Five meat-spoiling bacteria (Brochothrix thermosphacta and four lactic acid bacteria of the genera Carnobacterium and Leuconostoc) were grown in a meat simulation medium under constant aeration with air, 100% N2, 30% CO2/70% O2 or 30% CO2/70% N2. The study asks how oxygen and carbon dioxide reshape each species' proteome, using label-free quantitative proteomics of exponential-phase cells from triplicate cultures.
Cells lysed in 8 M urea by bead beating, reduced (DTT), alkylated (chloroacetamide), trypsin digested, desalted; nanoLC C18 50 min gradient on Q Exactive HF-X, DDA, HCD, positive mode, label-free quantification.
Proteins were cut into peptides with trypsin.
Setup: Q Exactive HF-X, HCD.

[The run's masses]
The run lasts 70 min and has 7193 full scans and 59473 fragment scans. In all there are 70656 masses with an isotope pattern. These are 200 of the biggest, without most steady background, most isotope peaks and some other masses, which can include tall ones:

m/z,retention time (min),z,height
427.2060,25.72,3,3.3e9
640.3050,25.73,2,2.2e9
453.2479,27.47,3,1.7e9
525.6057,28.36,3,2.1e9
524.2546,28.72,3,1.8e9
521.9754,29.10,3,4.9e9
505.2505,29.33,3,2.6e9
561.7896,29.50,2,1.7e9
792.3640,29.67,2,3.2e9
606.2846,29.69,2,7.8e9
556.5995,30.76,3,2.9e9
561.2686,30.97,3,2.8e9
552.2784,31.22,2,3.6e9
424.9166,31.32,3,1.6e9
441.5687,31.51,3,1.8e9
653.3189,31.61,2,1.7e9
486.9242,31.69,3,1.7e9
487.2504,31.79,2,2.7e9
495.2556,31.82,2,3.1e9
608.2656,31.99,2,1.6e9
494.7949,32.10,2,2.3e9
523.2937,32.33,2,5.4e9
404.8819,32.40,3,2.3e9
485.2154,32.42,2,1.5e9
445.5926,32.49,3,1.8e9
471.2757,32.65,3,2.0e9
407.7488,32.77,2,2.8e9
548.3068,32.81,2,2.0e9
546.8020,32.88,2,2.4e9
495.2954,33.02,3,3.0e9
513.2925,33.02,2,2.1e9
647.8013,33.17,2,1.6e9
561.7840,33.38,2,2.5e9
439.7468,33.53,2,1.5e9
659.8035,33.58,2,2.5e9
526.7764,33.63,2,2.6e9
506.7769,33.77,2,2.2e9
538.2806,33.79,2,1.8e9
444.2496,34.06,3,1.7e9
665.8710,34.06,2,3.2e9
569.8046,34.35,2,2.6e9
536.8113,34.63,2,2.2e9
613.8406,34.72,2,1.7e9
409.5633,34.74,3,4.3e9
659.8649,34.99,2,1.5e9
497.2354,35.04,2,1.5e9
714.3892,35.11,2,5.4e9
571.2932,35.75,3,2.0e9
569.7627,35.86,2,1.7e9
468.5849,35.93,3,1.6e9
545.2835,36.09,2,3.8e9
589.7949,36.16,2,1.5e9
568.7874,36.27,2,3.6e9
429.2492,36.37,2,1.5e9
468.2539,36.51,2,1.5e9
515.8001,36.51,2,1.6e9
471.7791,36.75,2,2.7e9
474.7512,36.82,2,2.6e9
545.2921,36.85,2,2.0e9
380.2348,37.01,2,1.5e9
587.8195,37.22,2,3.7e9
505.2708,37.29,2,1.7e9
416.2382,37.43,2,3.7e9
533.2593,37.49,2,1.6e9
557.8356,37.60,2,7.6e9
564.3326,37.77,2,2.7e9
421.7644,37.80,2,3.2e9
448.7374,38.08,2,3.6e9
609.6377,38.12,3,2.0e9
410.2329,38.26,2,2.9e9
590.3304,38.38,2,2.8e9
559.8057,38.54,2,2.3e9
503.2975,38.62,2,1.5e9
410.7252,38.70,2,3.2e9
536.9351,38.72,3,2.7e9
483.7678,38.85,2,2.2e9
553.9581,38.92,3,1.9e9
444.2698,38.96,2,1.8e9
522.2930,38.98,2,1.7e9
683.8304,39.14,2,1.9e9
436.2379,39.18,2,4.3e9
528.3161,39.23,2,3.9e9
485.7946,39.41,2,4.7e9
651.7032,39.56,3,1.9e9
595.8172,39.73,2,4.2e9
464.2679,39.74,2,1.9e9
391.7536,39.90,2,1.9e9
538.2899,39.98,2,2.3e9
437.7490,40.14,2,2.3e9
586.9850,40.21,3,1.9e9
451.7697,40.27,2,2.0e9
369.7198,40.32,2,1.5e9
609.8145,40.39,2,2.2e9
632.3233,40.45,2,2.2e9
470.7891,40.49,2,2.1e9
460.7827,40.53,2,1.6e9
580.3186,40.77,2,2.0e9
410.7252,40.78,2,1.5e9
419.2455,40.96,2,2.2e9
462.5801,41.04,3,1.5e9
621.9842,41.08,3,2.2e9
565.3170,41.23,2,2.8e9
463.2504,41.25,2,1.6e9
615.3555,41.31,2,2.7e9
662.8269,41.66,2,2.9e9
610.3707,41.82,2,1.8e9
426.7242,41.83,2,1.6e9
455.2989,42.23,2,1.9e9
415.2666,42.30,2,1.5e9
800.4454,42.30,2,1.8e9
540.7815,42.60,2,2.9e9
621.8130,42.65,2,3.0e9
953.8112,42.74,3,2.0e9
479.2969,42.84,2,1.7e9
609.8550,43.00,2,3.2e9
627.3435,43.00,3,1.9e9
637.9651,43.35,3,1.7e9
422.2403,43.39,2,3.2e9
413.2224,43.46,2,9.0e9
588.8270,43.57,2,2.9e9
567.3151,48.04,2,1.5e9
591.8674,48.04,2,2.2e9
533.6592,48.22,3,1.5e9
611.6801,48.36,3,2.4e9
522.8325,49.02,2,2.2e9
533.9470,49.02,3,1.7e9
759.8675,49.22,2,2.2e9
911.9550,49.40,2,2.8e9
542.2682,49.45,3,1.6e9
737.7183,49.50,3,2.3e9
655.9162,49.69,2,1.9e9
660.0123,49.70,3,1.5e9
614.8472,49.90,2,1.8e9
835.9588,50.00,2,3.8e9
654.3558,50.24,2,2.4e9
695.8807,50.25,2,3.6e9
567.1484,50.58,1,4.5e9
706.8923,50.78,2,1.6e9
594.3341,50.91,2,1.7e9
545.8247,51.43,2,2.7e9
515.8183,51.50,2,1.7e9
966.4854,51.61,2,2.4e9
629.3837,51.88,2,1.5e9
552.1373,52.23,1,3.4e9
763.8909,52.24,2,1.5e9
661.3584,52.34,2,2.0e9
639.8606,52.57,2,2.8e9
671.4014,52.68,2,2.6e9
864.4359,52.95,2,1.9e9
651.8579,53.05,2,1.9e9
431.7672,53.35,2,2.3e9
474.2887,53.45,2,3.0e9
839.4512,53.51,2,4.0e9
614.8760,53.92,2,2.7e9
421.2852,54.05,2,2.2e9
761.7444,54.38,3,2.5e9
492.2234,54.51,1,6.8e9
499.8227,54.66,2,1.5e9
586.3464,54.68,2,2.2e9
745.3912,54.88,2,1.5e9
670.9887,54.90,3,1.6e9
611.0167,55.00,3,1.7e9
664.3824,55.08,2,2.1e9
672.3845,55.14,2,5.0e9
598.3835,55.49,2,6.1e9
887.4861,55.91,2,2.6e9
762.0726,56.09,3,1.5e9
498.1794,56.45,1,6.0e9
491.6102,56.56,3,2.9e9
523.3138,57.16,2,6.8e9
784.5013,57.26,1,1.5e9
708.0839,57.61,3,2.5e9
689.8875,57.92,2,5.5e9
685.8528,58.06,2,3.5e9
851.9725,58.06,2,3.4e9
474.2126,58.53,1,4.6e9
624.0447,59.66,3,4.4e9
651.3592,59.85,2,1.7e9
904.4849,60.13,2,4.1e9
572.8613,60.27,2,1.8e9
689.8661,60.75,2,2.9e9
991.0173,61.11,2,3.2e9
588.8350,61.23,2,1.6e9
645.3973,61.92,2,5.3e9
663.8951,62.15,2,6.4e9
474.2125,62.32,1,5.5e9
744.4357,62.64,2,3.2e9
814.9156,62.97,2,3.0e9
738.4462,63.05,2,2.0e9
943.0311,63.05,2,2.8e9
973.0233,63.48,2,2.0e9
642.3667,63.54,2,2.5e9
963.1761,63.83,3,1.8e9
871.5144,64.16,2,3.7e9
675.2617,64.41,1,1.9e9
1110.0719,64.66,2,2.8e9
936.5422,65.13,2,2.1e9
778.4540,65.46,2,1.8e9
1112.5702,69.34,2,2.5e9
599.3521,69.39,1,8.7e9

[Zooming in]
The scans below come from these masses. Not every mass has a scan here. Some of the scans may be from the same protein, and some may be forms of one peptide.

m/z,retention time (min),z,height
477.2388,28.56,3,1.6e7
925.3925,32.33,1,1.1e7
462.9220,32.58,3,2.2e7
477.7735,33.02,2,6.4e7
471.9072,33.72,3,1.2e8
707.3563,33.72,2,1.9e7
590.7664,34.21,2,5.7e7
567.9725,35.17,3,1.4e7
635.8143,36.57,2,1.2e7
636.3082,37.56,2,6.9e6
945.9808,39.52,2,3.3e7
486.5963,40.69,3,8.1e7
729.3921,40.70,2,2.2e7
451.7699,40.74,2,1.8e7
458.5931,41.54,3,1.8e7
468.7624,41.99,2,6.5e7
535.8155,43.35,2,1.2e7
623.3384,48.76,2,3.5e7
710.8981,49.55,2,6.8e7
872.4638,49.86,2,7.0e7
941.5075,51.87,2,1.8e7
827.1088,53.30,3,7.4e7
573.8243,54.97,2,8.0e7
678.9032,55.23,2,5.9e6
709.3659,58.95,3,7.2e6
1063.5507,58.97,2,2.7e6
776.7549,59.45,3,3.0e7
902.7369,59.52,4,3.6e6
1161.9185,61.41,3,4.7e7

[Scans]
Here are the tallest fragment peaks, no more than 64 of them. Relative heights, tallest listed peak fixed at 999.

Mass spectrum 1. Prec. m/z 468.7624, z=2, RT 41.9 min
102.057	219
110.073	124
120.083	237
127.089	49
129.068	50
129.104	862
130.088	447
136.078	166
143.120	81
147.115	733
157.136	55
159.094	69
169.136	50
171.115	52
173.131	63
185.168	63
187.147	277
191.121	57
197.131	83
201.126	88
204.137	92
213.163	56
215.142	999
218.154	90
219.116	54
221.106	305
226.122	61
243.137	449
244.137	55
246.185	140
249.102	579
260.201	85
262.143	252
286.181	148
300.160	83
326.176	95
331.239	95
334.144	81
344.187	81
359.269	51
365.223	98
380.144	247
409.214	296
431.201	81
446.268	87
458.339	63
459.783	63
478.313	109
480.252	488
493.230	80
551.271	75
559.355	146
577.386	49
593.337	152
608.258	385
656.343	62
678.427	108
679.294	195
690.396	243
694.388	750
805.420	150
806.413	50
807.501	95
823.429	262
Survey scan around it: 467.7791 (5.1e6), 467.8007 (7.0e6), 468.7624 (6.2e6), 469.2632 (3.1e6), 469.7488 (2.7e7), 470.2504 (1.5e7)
Assignments:
  147.115 y(1) +K
  262.143 y(2) +D
  409.214 y(3) +F
  480.252 y(4) +A
  593.337 y(5) +I
  694.388 y(6) +T
  823.429 y(7) +E
  243.137 b(2) +LE
  344.187 b(3) +T
  129.104 y(1)-18
  130.088 y(1)-17
  805.420 y(7)-18
  326.176 b(3)-18
  215.142 a(2)
  191.121 int(AF-28)
  219.116 int(AF)
  286.181 int(TIA)
  334.144 int(AFD)
  102.057 imm. E
  120.083 imm. F
Sequence: LETIAFDK, confident

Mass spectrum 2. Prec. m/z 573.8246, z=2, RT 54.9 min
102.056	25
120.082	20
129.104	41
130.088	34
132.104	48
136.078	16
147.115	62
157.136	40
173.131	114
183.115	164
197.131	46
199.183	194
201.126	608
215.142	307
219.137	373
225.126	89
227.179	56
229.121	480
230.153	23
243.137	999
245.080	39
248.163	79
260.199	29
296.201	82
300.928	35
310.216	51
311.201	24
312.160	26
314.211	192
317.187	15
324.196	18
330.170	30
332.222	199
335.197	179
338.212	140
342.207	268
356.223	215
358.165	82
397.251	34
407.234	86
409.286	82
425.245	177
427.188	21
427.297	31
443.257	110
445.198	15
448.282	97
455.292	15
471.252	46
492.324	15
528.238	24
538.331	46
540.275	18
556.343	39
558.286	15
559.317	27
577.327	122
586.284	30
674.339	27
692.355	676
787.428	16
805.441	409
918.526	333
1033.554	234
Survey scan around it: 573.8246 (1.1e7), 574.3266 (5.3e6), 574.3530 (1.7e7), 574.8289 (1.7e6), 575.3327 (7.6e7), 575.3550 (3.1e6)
Assignments:
  147.115 y(1) +K
  248.163 y(2) +T
  335.197 y(3) +S
  448.282 y(4) +L
  577.327 y(5) +E
  692.355 y(6) +D
  805.441 y(7) +I
  918.526 y(8) +L
  1033.554 y(9) +D
  229.121 b(2) +LD
  342.207 b(3) +L
  455.292 b(4) +I
  129.104 y(1)-18
  130.088 y(1)-17
  230.153 y(2)-18
  317.187 y(3)-18
  559.317 y(5)-18
  674.339 y(6)-18
  787.428 y(7)-18
  324.196 b(3)-18
  201.126 a(2)
  314.211 a(3)
  427.297 a(4)
  199.183 int(LI-28)
  215.142 int(EL-28)
  225.126 int(EL-18)
  227.179 int(LI)
  243.137 int(EL)
  245.080 int(DE)
  312.160 int(ELS-18)
  330.170 int(ELS)
  358.165 int(IDE)
  445.198 int(DELS)
  471.252 int(LIDE)
  102.056 imm. E
Sequence: LDLIDELSTK, confident

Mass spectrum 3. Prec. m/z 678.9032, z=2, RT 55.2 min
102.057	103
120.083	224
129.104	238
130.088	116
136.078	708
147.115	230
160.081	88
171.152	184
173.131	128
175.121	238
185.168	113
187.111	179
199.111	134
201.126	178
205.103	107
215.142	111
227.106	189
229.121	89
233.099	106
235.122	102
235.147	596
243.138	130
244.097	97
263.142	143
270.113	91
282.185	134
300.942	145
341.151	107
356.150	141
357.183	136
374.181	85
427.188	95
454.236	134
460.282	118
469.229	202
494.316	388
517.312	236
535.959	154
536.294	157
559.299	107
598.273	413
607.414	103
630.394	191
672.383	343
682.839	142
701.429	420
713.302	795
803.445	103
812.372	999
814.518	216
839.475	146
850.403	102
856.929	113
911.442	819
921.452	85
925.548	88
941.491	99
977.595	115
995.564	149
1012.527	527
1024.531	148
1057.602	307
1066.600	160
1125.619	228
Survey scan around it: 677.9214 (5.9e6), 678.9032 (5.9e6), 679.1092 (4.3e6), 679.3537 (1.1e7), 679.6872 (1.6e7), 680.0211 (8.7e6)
Assignments:
  147.115 y(1) +K
  460.282 y(4) +DVV
  517.312 y(5) +G
  630.394 y(6) +I
  701.429 y(7) +A
  814.518 y(8) +L
  1057.602 y(10) +DQ
  187.111 b(2) +VS
  129.104 y(1)-18
  130.088 y(1)-17
  925.548 y(9)-17
  282.185 b(3)-18
Sequence: VSIDQLAIGDVVK, confident

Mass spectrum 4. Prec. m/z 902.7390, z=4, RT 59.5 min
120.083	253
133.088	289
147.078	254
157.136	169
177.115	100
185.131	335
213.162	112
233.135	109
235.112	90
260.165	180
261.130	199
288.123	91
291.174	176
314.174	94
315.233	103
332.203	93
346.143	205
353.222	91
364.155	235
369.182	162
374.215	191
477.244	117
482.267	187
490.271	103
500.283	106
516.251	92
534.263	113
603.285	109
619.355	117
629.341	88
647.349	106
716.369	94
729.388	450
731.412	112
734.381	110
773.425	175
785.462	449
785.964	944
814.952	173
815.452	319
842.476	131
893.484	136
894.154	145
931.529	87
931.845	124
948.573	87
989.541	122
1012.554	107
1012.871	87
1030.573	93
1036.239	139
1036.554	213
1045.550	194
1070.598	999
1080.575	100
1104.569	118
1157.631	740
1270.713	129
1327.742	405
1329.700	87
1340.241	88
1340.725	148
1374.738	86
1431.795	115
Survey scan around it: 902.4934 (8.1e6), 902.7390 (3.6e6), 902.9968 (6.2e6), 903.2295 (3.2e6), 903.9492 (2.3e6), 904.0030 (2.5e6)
Assignments: nothing assigned
Sequence: no peptide assigned

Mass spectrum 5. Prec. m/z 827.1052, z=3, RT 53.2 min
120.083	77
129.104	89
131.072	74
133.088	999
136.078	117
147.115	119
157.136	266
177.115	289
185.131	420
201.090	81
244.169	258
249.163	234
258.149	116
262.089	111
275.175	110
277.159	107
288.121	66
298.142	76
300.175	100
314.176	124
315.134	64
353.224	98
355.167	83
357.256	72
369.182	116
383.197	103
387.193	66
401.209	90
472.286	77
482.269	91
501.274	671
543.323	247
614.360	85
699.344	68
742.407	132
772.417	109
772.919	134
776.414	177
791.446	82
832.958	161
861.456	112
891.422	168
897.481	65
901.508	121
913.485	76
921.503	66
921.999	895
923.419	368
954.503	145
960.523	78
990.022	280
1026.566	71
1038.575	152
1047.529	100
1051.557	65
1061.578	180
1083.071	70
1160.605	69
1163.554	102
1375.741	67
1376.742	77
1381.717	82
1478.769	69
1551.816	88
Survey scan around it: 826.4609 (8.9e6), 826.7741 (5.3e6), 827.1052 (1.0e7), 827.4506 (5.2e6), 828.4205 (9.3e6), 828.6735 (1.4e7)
Assignments:
  147.115 y(1) +K
  275.175 y(2) +Q
  501.274 y(4) +PE
  614.360 y(5) +L
  901.508 y(8) +SSL
  1038.575 y(9) +H
  1381.717 y(12) +DEV
  1551.816 y(14) +GI
  776.414 y(14)(2+)
  832.958 y(15)(2+) +L
  897.481 y(16)(2+) +E
  954.503 y(17)(2+) +N
  990.022 y(18)(2+) +A
  1083.071 y(20)(2+) +SV
  185.131 b(2) +IA
  314.176 b(3) +E
  401.209 b(4) +S
  129.104 y(1)-18
  258.149 y(2)-17
  387.193 y(3)-17
  383.197 b(4)-18
  482.269 b(5)-18
  157.136 a(2)
  288.121 int(AES)
  315.134 int(ANE)
  355.167 int(PEQ)
Sequence: IAESVANELGIDEVHSSLLPEQK at M+1, confident

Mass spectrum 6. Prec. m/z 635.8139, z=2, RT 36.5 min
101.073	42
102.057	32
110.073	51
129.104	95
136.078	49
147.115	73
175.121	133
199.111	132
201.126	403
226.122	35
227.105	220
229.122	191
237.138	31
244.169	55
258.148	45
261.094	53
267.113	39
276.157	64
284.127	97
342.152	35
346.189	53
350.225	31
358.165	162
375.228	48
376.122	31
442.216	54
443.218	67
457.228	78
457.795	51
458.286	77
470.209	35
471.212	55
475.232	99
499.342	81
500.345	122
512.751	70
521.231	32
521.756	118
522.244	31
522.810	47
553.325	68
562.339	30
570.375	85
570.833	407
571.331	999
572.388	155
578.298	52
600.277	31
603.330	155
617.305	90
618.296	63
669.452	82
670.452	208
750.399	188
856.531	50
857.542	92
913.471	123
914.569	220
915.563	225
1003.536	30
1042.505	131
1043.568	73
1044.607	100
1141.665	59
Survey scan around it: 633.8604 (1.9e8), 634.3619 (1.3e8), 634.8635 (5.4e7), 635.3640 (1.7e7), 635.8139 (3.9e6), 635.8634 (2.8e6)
Assignments:
  175.121 y(1) +R
  346.189 y(3) +NG
  475.232 y(4) +E
  603.330 y(5) +K
  750.399 y(6) +F
  913.471 y(7) +Y
  457.228 y(7)(2+)
  1042.505 y(8) +E
  521.756 y(8)(2+)
  578.298 y(9)(2+) +I
  229.122 b(2) +DI
  358.165 b(3) +E
  521.231 b(4) +Y
  512.751 y(8)-18(2+)
  201.126 a(2)
  102.057 imm. E
  136.078 imm. Y
Sequence: DIEYFKENGR, confident

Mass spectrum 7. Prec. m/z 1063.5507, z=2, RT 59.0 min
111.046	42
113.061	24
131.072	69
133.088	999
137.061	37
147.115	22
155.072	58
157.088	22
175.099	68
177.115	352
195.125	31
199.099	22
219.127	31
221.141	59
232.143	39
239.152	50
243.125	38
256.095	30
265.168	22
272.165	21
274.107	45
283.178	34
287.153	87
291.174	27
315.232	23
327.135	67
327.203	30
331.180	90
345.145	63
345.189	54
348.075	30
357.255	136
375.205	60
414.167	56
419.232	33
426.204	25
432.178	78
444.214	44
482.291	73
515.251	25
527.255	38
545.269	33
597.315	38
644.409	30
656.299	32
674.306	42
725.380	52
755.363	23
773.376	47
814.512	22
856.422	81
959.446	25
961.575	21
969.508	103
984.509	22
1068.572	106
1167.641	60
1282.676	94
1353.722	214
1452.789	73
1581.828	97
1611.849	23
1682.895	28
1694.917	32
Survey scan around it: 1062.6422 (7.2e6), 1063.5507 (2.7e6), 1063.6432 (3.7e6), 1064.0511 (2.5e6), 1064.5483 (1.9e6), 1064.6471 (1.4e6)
Assignments:
  232.143 y(2) +GR
  482.291 y(4) +HL
  597.315 y(5) +D
  725.380 y(6) +Q
  856.422 y(7) +M
  969.508 y(8) +L
  1068.572 y(9) +V
  1167.641 y(10) +V
  1282.676 y(11) +D
  1353.722 y(12) +A
  1452.789 y(13) +V
  1581.828 y(14) +E
  1694.917 y(15) +I
  984.509 y(18)(2+) +DSA
  274.107 b(3) +GTD
  432.178 b(5) +SA
  545.269 b(6) +I
  674.306 b(7) +E
  773.376 b(8) +V
  959.446 b(10) +AD
  256.095 b(3)-18
  414.167 b(5)-18
  527.255 b(6)-18
  656.299 b(7)-18
  755.363 b(8)-18
  272.165 int(SAI)
Sequence: GTDSAIEVADVVLMQDHLGR, fairly confident; GTDASIEVADVVLMQDHLGR, doubtful
The order of two neighbouring residues is in doubt.

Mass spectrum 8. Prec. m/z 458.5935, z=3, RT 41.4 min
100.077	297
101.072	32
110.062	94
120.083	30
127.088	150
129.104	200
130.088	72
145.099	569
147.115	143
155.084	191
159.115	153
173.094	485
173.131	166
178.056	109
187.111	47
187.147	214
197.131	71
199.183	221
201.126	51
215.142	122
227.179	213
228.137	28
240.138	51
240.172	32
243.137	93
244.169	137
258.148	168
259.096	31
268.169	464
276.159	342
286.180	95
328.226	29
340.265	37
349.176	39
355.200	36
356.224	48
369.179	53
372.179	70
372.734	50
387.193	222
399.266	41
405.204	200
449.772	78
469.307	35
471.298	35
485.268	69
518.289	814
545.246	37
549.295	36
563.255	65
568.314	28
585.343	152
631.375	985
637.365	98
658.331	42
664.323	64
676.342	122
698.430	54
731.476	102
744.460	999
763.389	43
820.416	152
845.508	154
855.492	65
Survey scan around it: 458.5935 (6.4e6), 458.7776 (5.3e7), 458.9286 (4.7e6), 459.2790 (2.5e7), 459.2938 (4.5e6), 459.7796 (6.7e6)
Assignments:
  147.115 y(1) +K
  244.169 y(2) +P
  471.298 y(4) +VQ
  585.343 y(5) +N
  698.430 y(6) +L
  563.255 b(5)
  676.342 b(6) +L
  129.104 y(1)-18
  130.088 y(1)-17
  355.200 y(3)-17
  568.314 y(5)-17
  545.246 b(5)-18
  658.331 b(6)-18
  101.072 imm. Q
Sequence: KSMESLLNVQPK, fairly confident
Probably co-isolated: ATLLLEEK/2 at m/z 458.78, with b(2) 173.094, y(2) 276.159, b(3) 286.180, b(4) 399.266, y(3) 405.204, y(4) 518.289, y(5) 631.375, y(6) 744.460, y(7) 845.508

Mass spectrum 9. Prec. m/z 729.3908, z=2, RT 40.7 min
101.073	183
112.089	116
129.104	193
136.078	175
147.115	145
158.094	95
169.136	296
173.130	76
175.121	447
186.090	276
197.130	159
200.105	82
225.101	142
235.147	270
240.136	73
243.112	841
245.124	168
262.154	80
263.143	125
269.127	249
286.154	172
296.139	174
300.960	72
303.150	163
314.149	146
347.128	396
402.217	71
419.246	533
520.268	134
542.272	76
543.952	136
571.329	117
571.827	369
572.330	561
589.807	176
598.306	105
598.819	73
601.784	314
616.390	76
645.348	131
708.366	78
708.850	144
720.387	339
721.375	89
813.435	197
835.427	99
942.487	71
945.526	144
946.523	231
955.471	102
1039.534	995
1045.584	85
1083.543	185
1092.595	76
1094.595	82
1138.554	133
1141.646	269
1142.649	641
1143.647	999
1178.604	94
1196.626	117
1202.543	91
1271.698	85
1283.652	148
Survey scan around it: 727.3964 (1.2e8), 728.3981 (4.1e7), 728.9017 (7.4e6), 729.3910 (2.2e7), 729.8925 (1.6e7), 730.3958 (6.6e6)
Assignments:
  175.121 y(1) +R
  262.154 y(2) +S
  813.435 y(6)
  942.487 y(7) +E
  1039.534 y(8) +P
  520.268 y(8)(2+)
  263.143 b(2) +VY
  419.246 b(3) +R
  645.348 b(5) +PE
  955.471 b(7) +FY
  1083.543 b(8) +Q
  542.272 b(8)(2+)
  1196.626 b(9) +I
  598.819 b(9)(2+)
  1283.652 b(10) +S
  158.094 y(1)-17
  245.124 y(2)-17
  402.217 b(3)-17
  1178.604 b(9)-18
  589.807 b(9)-18(2+)
  235.147 a(2)
  720.387 precursor-18(2+)
  101.073 imm. Q
  112.089 imm. R-17
  136.078 imm. Y
Sequence: VYRPEFYQISR, confident

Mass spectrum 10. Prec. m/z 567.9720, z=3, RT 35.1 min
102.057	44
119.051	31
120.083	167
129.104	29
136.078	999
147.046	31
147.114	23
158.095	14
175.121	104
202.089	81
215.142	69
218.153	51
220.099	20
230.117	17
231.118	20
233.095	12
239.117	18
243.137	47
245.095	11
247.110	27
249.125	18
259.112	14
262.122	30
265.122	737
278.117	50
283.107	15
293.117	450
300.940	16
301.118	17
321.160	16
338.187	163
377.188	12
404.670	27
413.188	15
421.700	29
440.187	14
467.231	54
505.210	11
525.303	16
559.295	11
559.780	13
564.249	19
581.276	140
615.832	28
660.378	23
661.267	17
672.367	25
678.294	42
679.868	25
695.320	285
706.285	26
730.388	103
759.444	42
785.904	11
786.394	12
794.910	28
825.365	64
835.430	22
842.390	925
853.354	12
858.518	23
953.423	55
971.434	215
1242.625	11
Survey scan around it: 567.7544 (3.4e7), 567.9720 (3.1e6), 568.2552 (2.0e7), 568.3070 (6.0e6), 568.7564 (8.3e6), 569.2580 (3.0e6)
Assignments:
  147.114 y(1) +K
  218.153 y(2) +A
  559.295 y(10)(2+)
  615.832 y(11)(2+) +I
  679.868 y(12)(2+) +Q
  730.388 y(13)(2+) +T
  794.910 y(14)(2+) +E
  243.137 b(2) +LE
  129.104 y(1)-18
  785.904 y(14)-18(2+)
  786.394 y(14)-17(2+)
  215.142 a(2)
  102.057 imm. E
Sequence: LETQINRLENGTDAK, fairly confident

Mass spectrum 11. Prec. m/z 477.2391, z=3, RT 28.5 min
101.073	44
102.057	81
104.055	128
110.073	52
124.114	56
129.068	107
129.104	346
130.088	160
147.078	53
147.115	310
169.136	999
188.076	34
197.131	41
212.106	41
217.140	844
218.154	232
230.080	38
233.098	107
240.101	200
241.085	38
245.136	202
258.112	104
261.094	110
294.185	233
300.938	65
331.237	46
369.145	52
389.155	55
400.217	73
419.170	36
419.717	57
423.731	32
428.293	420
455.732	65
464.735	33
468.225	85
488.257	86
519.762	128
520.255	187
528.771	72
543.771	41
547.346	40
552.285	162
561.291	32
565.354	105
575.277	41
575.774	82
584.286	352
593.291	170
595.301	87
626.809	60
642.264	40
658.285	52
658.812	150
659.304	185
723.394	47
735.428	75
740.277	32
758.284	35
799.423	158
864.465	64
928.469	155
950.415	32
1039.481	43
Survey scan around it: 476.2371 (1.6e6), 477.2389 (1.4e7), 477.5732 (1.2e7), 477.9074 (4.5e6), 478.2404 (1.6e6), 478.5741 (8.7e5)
Assignments:
  147.115 y(1) +K
  218.154 y(2) +A
  331.237 y(3) +I
  428.293 y(4) +P
  565.354 y(5) +H
  799.423 y(7) +SM[Oxidation]
  400.217 y(7)(2+)
  928.469 y(8) +E
  464.735 y(8)(2+)
  528.771 y(9)(2+) +Q
  593.291 y(10)(2+) +E
  658.812 y(11)(2+) +M
  245.136 b(2) +LM
  129.104 y(1)-18
  130.088 y(1)-17
  735.428 y(7)-64
  864.465 y(8)-64
  455.732 y(8)-18(2+)
  519.762 y(9)-18(2+)
  520.255 y(9)-17(2+)
  561.291 y(10)-64(2+)
  584.286 y(10)-18(2+)
  626.809 y(11)-64(2+)
  217.140 a(2)
  233.098 int(ME-28)
  240.101 int(EQ-18)
  258.112 int(EQ)
  261.094 int(ME)
  389.155 int(MEQ)
  101.073 imm. Q
  102.057 imm. E
  104.055 imm. M
  110.073 imm. H
Sequence: LMEQESM[Oxidation]HPIAK, confident

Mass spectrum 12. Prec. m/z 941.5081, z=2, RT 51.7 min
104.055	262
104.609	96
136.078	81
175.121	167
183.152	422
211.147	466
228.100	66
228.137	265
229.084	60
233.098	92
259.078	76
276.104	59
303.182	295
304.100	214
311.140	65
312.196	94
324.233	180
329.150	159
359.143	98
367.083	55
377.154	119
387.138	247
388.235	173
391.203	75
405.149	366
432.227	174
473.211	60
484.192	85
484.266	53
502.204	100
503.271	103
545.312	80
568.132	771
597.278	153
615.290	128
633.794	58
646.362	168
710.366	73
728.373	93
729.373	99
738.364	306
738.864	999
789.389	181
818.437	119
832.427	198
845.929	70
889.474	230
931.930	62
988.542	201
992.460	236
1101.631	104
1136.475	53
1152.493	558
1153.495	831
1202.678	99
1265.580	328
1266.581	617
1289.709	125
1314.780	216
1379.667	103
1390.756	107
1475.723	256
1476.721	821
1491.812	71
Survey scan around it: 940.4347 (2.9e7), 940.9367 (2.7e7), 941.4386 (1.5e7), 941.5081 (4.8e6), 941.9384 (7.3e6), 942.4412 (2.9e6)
Assignments:
  818.437 y(7)
  889.474 y(8) +A
  988.542 y(9) +V
  1101.631 y(10) +L
  1202.678 y(11) +T
  1289.709 y(12) +S
  1390.756 y(13) +T
  1491.812 y(14) +T
  228.137 b(2) +LN
  391.203 b(3) +Y
  136.078 imm. Y
Sequence: LNYTTSTLVASENLDLK, fairly confident

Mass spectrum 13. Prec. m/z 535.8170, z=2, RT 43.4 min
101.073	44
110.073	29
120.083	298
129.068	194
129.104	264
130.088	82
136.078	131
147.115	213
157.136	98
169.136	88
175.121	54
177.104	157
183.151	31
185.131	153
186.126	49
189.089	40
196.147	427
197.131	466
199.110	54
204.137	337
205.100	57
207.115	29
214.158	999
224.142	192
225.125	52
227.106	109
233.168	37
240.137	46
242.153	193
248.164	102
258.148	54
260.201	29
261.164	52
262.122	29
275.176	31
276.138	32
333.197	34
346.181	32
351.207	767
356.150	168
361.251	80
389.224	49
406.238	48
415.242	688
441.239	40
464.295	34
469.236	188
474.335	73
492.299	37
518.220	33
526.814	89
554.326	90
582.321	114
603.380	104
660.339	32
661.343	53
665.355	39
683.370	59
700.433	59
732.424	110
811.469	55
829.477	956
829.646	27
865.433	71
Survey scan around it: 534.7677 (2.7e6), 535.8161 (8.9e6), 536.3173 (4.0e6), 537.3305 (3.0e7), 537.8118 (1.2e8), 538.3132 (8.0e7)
Assignments:
  147.115 y(1) +K
  248.164 y(2) +T
  361.251 y(3) +L
  474.335 y(4) +L
  603.380 y(5) +E
  732.424 y(6) +E
  829.477 y(7) +P
  415.242 y(7)(2+)
  242.153 b(2) +QI
  129.104 y(1)-18
  130.088 y(1)-17
  811.469 y(7)-18
  406.238 y(7)-18(2+)
  224.142 b(2)-18
  225.125 b(2)-17
  101.073 a(1)
  214.158 a(2)
  526.814 precursor-18(2+)
  199.110 int(PE-28)
  227.106 int(PE)
  356.150 int(PEE)
  469.236 int(IPEE)
  582.321 int(PEELL)
  683.370 int(PEELLT)
Sequence: QIPEELLTK, confident

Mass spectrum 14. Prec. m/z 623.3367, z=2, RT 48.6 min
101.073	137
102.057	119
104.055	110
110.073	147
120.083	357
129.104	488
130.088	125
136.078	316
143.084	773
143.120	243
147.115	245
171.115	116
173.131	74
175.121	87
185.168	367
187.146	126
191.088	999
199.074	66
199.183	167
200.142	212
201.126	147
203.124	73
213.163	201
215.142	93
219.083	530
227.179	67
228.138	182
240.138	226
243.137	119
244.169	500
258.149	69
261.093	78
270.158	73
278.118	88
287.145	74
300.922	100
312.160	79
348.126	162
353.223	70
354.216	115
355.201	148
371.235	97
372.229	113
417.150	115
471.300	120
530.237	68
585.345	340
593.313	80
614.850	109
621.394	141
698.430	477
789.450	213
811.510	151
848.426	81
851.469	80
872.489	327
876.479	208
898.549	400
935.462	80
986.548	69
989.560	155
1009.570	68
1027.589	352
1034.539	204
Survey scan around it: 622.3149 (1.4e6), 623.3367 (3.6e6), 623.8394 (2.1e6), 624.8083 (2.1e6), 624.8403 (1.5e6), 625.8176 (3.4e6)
Against scan 8, the neutral mass is about 128.10 Da lighter. Shared peaks include that scan's y(1), y(2), y(4), y(5) and y(6).
Assignments:
  147.115 y(1) +K
  244.169 y(2) +P
  372.229 y(3) +Q
  471.300 y(4) +V
  585.345 y(5) +N
  698.430 y(6) +L
  811.510 y(7) +L
  898.549 y(8) +S
  1027.589 y(9) +E
  219.083 b(2) +SM
  348.126 b(3) +E
  129.104 y(1)-18
  130.088 y(1)-17
  354.216 y(3)-18
  355.201 y(3)-17
  417.150 b(4)-18
  530.237 b(5)-18
  191.088 a(2)
  173.131 int(SL-28)
  199.183 int(LL-28)
  200.142 int(LN-28)
  201.126 int(SL)
  227.179 int(LL)
  228.138 int(LN)
  261.093 int(ME)
  101.073 imm. Q
  102.057 imm. E
  104.055 imm. M
Sequence: SMESLLNVQPK, confident
Probably co-isolated: EKLSPVLAMMK/2 at m/z 623.86, with b(2) 258.149, b(3) 371.235, y(7) 789.450, y(8) 876.479, y(9) 989.560

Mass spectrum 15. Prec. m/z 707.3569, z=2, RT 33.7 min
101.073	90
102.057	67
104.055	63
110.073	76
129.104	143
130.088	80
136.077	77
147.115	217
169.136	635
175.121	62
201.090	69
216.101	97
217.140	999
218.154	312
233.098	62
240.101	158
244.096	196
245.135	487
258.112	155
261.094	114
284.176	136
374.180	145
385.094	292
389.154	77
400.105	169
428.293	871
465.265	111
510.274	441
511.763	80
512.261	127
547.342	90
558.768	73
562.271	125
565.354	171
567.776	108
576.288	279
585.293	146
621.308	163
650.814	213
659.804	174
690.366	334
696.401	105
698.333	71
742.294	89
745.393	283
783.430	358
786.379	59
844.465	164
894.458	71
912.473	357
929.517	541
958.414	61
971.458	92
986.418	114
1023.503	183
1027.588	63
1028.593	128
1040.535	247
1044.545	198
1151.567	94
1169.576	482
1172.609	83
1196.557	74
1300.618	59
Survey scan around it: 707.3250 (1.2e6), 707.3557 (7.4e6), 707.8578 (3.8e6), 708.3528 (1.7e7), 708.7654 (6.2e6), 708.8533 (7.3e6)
Relative to scan 11, the neutral mass is about 16.00 Da lighter. The peaks in common include that scan's b(2), y(1), y(2), y(4) and y(5). Moved by the same mass, divided by the ion's charge: that scan's y(7) to 783.430, y(8) to 912.473, y(10)(2+) to 585.293, y(11)(2+) to 650.814.
Assignments:
  147.115 y(1) +K
  218.154 y(2) +A
  428.293 y(4) +PI
  565.354 y(5) +H
  696.401 y(6) +M
  783.430 y(7) +S
  912.473 y(8) +E
  1040.535 y(9) +Q
  1169.576 y(10) +E
  585.293 y(10)(2+)
  1300.618 y(11) +M
  650.814 y(11)(2+)
  245.135 b(2) +LM
  374.180 b(3) +E
  986.418 b(8)
  1196.557 b(10) +PI
  129.104 y(1)-18
  130.088 y(1)-17
  894.458 y(8)-18
  1023.503 y(9)-17
  511.763 y(9)-18(2+)
  512.261 y(9)-17(2+)
  1151.567 y(10)-18
  576.288 y(10)-18(2+)
  217.140 a(2)
  233.098 int(ME-28)
  240.101 int(EQ-18)
  258.112 int(EQ)
  261.094 int(ME)
  389.154 int(MEQ)
  101.073 imm. Q
  102.057 imm. E
  104.055 imm. M
  110.073 imm. H
Sequence: LMEQESMHPIAK, confident

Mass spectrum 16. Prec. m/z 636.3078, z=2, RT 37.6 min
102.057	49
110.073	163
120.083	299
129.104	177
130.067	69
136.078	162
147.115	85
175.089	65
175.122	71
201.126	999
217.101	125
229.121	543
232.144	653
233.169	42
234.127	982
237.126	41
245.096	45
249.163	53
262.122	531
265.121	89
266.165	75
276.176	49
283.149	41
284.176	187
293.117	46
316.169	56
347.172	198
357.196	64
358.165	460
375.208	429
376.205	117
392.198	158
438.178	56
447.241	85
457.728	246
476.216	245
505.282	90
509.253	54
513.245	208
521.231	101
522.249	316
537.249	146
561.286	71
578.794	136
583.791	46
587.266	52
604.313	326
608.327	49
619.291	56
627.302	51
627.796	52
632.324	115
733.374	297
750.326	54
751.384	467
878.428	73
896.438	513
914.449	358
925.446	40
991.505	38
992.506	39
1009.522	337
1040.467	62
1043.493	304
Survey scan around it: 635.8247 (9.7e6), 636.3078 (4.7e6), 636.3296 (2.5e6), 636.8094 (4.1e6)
Compared with scan 6, this peptide measures about 0.99 Da heavier. Recurring here: that scan's b(2), b(3), b(4) and y(1). Shifted by that mass: scan 6's y(3) to 347.172, y(4) to 476.216, y(5) to 604.313, y(6) to 751.384, y(7) to 914.449.
Assignments:
  175.122 y(1) +R
  232.144 y(2) +G
  347.172 y(3) +N[Deamidated]
  476.216 y(4) +E
  604.313 y(5) +K
  751.384 y(6) +F
  914.449 y(7) +Y
  457.728 y(7)(2+)
  1043.493 y(8) +E
  522.249 y(8)(2+)
  578.794 y(9)(2+) +I
  229.121 b(2) +DI
  358.165 b(3) +E
  521.231 b(4) +Y
  925.446 b(7) +FKE
  1040.467 b(8) +N[Deamidated]
  733.374 y(6)-18
  896.438 y(7)-18
  513.245 y(8)-18(2+)
  201.126 a(2)
  627.302 precursor-18(2+)
  627.796 precursor-17(2+)
  265.121 int(EY-28)
  276.176 int(FK)
  293.117 int(EY)
  102.057 imm. E
  120.083 imm. F
  136.078 imm. Y
Sequence: DIEYFKEN[Deamidated]GR, confident

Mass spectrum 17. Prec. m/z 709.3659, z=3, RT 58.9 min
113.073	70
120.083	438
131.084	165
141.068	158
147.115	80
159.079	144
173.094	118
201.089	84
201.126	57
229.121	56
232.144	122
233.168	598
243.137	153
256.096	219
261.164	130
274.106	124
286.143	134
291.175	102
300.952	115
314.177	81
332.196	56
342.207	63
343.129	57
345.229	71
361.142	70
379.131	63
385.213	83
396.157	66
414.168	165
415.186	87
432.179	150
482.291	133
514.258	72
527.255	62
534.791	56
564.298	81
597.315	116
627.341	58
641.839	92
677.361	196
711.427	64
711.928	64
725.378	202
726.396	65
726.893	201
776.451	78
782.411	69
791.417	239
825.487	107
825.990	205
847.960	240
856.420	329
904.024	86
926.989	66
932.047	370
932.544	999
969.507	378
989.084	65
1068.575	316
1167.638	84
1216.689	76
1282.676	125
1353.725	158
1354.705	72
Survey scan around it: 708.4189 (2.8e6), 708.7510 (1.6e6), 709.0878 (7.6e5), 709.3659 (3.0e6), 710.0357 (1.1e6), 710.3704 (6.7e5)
The same neutral mass as scan 7, at another charge and at about the same time. Recurring here: that scan's y(5), y(6), y(7), y(8), y(9), y(10), y(11) and y(12).
Assignments:
  232.144 y(2) +GR
  345.229 y(3) +L
  482.291 y(4) +H
  597.315 y(5) +D
  725.378 y(6) +Q
  856.420 y(7) +M
  969.507 y(8) +L
  1068.575 y(9) +V
  534.791 y(9)(2+)
  1167.638 y(10) +V
  1282.676 y(11) +D
  641.839 y(11)(2+)
  1353.725 y(12) +A
  677.361 y(12)(2+)
  726.893 y(13)(2+) +V
  791.417 y(14)(2+) +E
  847.960 y(15)(2+) +I
  926.989 y(17)(2+) +SA
  159.079 b(2) +GT
  274.106 b(3) +D
  361.142 b(4) +S
  432.179 b(5) +A
  782.411 y(14)-18(2+)
  141.068 b(2)-18
  256.096 b(3)-18
  343.129 b(4)-18
  414.168 b(5)-18
  527.255 b(6)-18
  131.084 a(2)
  201.126 int(EV-28)
  229.121 int(EV)
  243.137 int(IE)
  286.143 int(VAD)
  314.177 int(AIE)
  342.207 int(IEV)
  385.213 int(VADV)
  415.186 int(EVAD)
Sequence: GTDSAIEVADVVLMQDHLGR, confident

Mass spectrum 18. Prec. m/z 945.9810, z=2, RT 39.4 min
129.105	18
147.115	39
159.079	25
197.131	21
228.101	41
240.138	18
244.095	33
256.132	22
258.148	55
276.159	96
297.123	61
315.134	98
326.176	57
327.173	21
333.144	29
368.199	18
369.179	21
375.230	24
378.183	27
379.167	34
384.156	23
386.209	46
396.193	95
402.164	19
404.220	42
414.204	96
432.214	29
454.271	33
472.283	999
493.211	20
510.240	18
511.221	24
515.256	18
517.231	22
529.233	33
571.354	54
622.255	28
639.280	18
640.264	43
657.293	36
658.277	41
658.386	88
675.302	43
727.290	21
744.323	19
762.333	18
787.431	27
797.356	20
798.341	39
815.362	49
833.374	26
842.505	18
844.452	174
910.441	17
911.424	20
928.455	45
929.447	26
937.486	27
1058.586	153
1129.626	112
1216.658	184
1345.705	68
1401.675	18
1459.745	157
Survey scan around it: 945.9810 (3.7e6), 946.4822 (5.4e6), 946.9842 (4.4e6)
Assignments:
  147.115 y(1) +K
  276.159 y(2) +E
  375.230 y(3) +V
  472.283 y(4) +P
  571.354 y(5) +V
  658.386 y(6) +S
  787.431 y(7) +E
  844.452 y(8) +G
  1058.586 y(10) +IT
  1129.626 y(11) +A
  1216.658 y(12) +S
  1345.705 y(13) +E
  1459.745 y(14) +N
  159.079 b(2) +GT
  333.144 b(4) +SS
  432.214 b(5) +V
  675.302 b(7) +NE
  762.333 b(8) +S
  833.374 b(9) +A
  129.105 y(1)-18
  258.148 y(2)-18
  454.271 y(4)-18
  228.101 b(3)-18
  315.134 b(4)-18
  414.204 b(5)-18
  529.233 b(6)-17
  657.293 b(7)-18
  658.277 b(7)-17
  744.323 b(8)-18
  815.362 b(9)-18
  928.455 b(10)-18
  1401.675 b(15)-18
  404.220 a(5)
  197.131 int(VP)
  244.095 int(NE)
  326.176 int(PVE)
  402.164 int(NESA)
Sequence: GTSSVNESAITGESVPVEK, confident

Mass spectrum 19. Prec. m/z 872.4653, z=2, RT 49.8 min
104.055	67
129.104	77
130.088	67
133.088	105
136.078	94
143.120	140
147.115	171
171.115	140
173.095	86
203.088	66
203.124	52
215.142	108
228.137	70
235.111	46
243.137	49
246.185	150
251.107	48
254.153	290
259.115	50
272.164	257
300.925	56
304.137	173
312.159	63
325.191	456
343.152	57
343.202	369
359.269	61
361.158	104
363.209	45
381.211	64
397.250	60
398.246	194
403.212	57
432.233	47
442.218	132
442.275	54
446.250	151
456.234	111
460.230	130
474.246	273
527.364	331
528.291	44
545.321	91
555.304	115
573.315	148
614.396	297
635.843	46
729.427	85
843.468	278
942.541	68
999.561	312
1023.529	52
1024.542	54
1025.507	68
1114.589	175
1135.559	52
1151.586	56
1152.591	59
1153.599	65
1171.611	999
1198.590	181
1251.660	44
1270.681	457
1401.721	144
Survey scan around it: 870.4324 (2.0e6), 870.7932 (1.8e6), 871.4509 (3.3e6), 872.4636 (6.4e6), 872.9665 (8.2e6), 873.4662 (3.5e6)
Assignments:
  147.115 y(1) +K
  246.185 y(2) +V
  359.269 y(3) +L
  527.364 y(5) +PA
  614.396 y(6) +S
  729.427 y(7) +D
  843.468 y(8) +N
  942.541 y(9) +V
  999.561 y(10) +G
  1114.589 y(11) +D
  1171.611 y(12) +G
  1270.681 y(13) +V
  635.843 y(13)(2+)
  1401.721 y(14) +M
  171.115 b(2) +GI
  272.164 b(3) +T
  343.202 b(4) +A
  474.246 b(5) +M
  573.315 b(6) +V
  129.104 y(1)-18
  130.088 y(1)-17
  1153.599 y(12)-18
  254.153 b(3)-18
  325.191 b(4)-18
  456.234 b(5)-18
  555.304 b(6)-18
  143.120 a(2)
  446.250 a(5)
  545.321 a(6)
  173.095 int(TA)
  203.088 int(AM)
  215.142 int(IT)
  304.137 int(TAM)
  104.055 imm. M
Sequence: GITAMVGDGVNDSPALVK, confident

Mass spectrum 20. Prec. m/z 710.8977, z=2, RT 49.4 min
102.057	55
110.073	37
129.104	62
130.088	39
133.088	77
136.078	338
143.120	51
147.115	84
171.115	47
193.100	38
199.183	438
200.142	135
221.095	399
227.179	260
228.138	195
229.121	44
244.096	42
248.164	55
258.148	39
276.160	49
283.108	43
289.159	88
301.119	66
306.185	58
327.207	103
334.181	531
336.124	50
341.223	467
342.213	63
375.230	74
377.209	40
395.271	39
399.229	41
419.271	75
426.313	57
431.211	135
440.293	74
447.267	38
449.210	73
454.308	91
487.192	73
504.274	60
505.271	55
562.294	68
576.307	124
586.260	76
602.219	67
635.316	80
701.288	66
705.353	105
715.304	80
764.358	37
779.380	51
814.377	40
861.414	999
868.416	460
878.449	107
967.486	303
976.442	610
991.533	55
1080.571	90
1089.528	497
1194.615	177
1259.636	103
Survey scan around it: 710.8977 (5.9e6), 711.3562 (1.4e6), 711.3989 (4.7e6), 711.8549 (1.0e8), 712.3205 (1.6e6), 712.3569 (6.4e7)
Assignments:
  147.115 y(1) +K
  248.164 y(2) +T
  377.209 y(3) +E
  505.271 y(4) +Q
  576.307 y(5) +A
  705.353 y(6) +E
  868.416 y(7) +Y
  967.486 y(8) +V
  1080.571 y(9) +L
  1194.615 y(10) +N
  227.179 b(2) +IL
  341.223 b(3) +N
  454.308 b(4) +L
  129.104 y(1)-18
  130.088 y(1)-17
  199.183 a(2)
  426.313 a(4)
  327.207 int(NLV)
  440.293 int(LNLV)
  102.057 imm. E
  136.078 imm. Y
Sequence: ILNLVYEAQETK, confident
Probably co-isolated: YGIIDPEMEVEK/2 at m/z 711.85, with b(2) 221.095, y(2) 276.160, b(3) 334.181, y(3) 375.230, b(4) 447.267, y(4) 504.274, b(5) 562.294, y(5) 635.316, y(6) 764.358, y(7) 861.414, y(8) 976.442, y(9) 1089.528, y(11) 1259.636

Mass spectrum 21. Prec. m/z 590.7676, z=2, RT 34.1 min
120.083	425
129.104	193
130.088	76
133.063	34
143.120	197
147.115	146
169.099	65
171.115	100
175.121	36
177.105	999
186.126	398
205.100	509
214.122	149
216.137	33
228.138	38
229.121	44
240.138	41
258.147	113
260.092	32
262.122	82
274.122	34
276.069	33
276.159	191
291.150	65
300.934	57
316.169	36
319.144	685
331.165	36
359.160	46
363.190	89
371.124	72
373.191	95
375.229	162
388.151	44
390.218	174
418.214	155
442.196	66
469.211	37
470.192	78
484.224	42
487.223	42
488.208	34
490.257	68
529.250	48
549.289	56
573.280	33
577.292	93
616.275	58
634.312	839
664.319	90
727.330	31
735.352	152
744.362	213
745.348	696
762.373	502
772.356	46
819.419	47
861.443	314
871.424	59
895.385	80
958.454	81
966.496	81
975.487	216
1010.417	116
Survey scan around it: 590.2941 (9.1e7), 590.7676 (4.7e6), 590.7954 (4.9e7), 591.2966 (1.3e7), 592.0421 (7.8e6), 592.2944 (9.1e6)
Assignments:
  175.121 y(1) +R
  549.289 y(4) +C[Carbamidomethyl]TL
  664.319 y(5) +D
  735.352 y(6) +A
  895.385 y(7) +C[Carbamidomethyl]
  1010.417 y(8) +D
  171.115 b(2) +GL
  143.120 a(2)
  258.147 a(3)
Sequence: GLDC[Carbamidomethyl]ADC[Carbamidomethyl]TLR, fairly confident
Probably co-isolated: GFNVQGSDVEK/2 at m/z 590.29, with y(1) 147.115, b(2) 205.100, y(2) 276.159, b(3) 319.144, y(3) 375.229, b(4) 418.214, y(4) 490.257, y(5) 577.292, y(6) 634.312, y(7) 762.373, y(8) 861.443, y(9) 975.487

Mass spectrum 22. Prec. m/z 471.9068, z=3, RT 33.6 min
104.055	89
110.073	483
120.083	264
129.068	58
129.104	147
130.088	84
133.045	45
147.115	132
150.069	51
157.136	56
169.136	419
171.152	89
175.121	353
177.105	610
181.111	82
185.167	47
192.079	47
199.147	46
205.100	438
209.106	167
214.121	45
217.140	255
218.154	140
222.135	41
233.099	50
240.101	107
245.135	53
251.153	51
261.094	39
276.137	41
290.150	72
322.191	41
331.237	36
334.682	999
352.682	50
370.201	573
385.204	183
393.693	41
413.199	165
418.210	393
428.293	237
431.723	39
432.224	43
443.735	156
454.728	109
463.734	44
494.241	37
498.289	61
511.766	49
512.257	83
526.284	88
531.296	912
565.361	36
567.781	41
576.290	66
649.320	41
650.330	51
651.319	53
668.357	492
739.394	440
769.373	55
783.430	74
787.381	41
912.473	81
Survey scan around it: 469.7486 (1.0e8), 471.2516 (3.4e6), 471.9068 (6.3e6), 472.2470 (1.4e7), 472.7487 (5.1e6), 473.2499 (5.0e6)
The same neutral mass as scan 15, at another charge and at about the same time. Shared peaks include that scan's b(2), y(1), y(2), y(4), y(7) and y(8).
Assignments:
  147.115 y(1) +K
  218.154 y(2) +A
  331.237 y(3) +I
  428.293 y(4) +P
  783.430 y(7) +SMH
  912.473 y(8) +E
  245.135 b(2) +LM
  129.104 y(1)-18
  130.088 y(1)-17
  511.766 y(9)-18(2+)
  512.257 y(9)-17(2+)
  576.290 y(10)-18(2+)
  217.140 a(2)
  104.055 imm. M
  110.073 imm. H
Sequence: LMEQESMHPIAK, confident

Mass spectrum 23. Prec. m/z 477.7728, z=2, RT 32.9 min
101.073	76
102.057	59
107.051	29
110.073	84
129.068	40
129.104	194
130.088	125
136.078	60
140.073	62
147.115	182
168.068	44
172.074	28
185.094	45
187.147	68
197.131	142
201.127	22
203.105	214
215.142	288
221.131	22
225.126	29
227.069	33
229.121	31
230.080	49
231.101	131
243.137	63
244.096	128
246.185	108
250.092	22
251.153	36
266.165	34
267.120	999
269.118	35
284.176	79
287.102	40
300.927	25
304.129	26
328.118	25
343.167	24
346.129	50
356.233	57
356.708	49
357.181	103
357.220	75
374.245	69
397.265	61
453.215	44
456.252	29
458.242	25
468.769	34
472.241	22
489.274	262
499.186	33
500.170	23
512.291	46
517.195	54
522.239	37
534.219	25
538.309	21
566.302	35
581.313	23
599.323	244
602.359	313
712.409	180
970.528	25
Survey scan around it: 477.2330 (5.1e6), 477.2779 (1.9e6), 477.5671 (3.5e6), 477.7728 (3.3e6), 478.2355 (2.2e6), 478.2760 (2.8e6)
Assignments:
  147.115 y(1) +K
  284.176 y(2) +H
  397.265 y(3) +L
  512.291 y(4) +D
  599.323 y(5) +S
  712.409 y(6) +I
  356.708 y(6)(2+)
  243.137 b(2) +EI
  129.104 y(1)-18
  130.088 y(1)-17
  266.165 y(2)-18
  581.313 y(5)-18
  225.126 b(2)-18
  102.057 a(1)
  215.142 a(2)
  468.769 precursor-18(2+)
  453.215 int(SDLH)
  110.073 imm. H
Sequence: EIISDLHK, fairly confident

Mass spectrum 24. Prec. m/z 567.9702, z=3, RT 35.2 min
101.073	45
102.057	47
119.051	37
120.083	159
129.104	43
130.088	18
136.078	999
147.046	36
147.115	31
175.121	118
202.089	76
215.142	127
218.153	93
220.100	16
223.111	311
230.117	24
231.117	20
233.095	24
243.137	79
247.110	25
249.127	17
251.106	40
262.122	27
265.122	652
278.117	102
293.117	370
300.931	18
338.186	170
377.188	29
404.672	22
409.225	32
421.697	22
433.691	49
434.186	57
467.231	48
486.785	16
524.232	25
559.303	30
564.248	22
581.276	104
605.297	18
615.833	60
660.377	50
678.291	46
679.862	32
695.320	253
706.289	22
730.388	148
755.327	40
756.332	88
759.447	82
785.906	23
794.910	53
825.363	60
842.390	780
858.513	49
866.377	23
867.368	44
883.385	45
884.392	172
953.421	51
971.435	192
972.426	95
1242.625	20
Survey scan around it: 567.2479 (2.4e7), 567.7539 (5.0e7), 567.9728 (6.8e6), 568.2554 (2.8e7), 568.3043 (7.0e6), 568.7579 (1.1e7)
The same precursor as scan 10 and at about the same time. Shared peaks include scan 10's b(2), y(1), y(2), y(11)(2+), y(12)(2+), y(13)(2+) and y(14)(2+).
Assignments:
  147.115 y(1) +K
  218.153 y(2) +A
  605.297 y(6)
  615.833 y(11)(2+)
  679.862 y(12)(2+) +Q
  730.388 y(13)(2+) +T
  794.910 y(14)(2+) +E
  243.137 b(2) +LE
  129.104 y(1)-18
  130.088 y(1)-17
  785.906 y(14)-18(2+)
  215.142 a(2)
  101.073 imm. Q
  102.057 imm. E
Sequence: LETQINRLENGTDAK, fairly confident

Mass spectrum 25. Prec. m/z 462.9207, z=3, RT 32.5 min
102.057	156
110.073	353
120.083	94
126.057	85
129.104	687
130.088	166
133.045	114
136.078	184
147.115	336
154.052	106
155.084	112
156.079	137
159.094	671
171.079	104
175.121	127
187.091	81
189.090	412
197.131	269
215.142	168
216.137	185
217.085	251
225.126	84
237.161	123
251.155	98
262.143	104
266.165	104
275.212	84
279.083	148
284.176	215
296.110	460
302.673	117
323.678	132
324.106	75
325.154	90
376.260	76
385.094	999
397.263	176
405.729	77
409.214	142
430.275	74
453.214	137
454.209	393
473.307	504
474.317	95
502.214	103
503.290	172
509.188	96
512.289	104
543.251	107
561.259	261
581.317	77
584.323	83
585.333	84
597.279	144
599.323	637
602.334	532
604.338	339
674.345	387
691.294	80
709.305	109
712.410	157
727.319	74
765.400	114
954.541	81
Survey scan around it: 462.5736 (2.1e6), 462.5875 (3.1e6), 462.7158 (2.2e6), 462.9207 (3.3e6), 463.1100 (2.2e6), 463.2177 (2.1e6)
Assignments:
  147.115 y(1) +K
  284.176 y(2) +H
  397.263 y(3) +L
  512.289 y(4) +D
  599.323 y(5) +S
  712.410 y(6) +I
  954.541 y(8) +EI
  585.333 y(10)(2+) +SK
  217.085 b(2) +SE
  561.259 b(5) +SKE
  674.345 b(6) +I
  129.104 y(1)-18
  130.088 y(1)-17
  266.165 y(2)-18
  581.317 y(5)-18
  543.251 b(5)-18
  189.090 a(2)
  453.214 int(SDLH)
  102.057 imm. E
  110.073 imm. H
Sequence: SESKEIISDLHK at M+1, confident

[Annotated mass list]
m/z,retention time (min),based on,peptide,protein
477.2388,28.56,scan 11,LMEQESM[Oxidation]HPIAK,Cd(2+)-exporting ATPase (A0A7Z8D216)
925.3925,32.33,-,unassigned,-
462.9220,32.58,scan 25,SESKEIISDLHK at M+1,Cd(2+)-exporting ATPase (A0A7Z8D216)
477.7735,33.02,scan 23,EIISDLHK,Cd(2+)-exporting ATPase (A0A7Z8D216)
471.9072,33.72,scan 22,LMEQESMHPIAK,Cd(2+)-exporting ATPase (A0A7Z8D216)
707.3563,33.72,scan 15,LMEQESMHPIAK,Cd(2+)-exporting ATPase (A0A7Z8D216)
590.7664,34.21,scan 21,GLDC[Carbamidomethyl]ADC[Carbamidomethyl]TLR,Cd(2+)-exporting ATPase (A0A7Z8D216)
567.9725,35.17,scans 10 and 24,LETQINRLENGTDAK,Cd(2+)-exporting ATPase (A0A7Z8D216)
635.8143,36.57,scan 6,DIEYFKENGR,Cd(2+)-exporting ATPase (A0A7Z8D216)
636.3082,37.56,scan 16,DIEYFKEN[Deamidated]GR,Cd(2+)-exporting ATPase (A0A7Z8D216)
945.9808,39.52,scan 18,GTSSVNESAITGESVPVEK,a variant or close relative of Cd(2+)-exporting ATPase (A0A7Z8D216)
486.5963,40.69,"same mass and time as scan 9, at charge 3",VYRPEFYQISR,Cd(2+)-exporting ATPase (A0A7Z8D216)
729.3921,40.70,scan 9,VYRPEFYQISR,Cd(2+)-exporting ATPase (A0A7Z8D216)
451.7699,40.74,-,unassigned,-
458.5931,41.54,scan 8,KSMESLLNVQPK,Cd(2+)-exporting ATPase (A0A7Z8D216)
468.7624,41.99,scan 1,LETIAFDK,Cd(2+)-exporting ATPase (A0A7Z8D216)
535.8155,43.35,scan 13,QIPEELLTK,Cd(2+)-exporting ATPase (A0A7Z8D216)
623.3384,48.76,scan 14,SMESLLNVQPK,Cd(2+)-exporting ATPase (A0A7Z8D216)
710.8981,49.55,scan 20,ILNLVYEAQETK,Cd(2+)-exporting ATPase (A0A7Z8D216)
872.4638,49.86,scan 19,GITAMVGDGVNDSPALVK,Cd(2+)-exporting ATPase (A0A7Z8D216)
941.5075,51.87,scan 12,LNYTTSTLVASENLDLK,Cd(2+)-exporting ATPase (A0A7Z8D216)
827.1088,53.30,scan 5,IAESVANELGIDEVHSSLLPEQK at M+1,Cd(2+)-exporting ATPase (A0A7Z8D216)
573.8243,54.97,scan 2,LDLIDELSTK,Cd(2+)-exporting ATPase (A0A7Z8D216)
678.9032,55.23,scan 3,VSIDQLAIGDVVK,Cd(2+)-exporting ATPase (A0A7Z8D216)
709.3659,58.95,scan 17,GTDSAIEVADVVLMQDHLGR,Cd(2+)-exporting ATPase (A0A7Z8D216)
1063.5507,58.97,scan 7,GTDSAIEVADVVLMQDHLGR,Cd(2+)-exporting ATPase (A0A7Z8D216)
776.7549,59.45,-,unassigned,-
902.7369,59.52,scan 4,unassigned,-
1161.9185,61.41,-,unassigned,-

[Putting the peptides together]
- Scans 1, 2, 3, 5, 6, 7, 8, 9, 10, 11, 12, 13, 14, 15, 16, 17, 18, 19, 20, 21, 22, 23, 24 and 25: 19 peptides of Cd(2+)-exporting ATPase (CKN69_00410, A0A7Z8D216) or of its close relatives.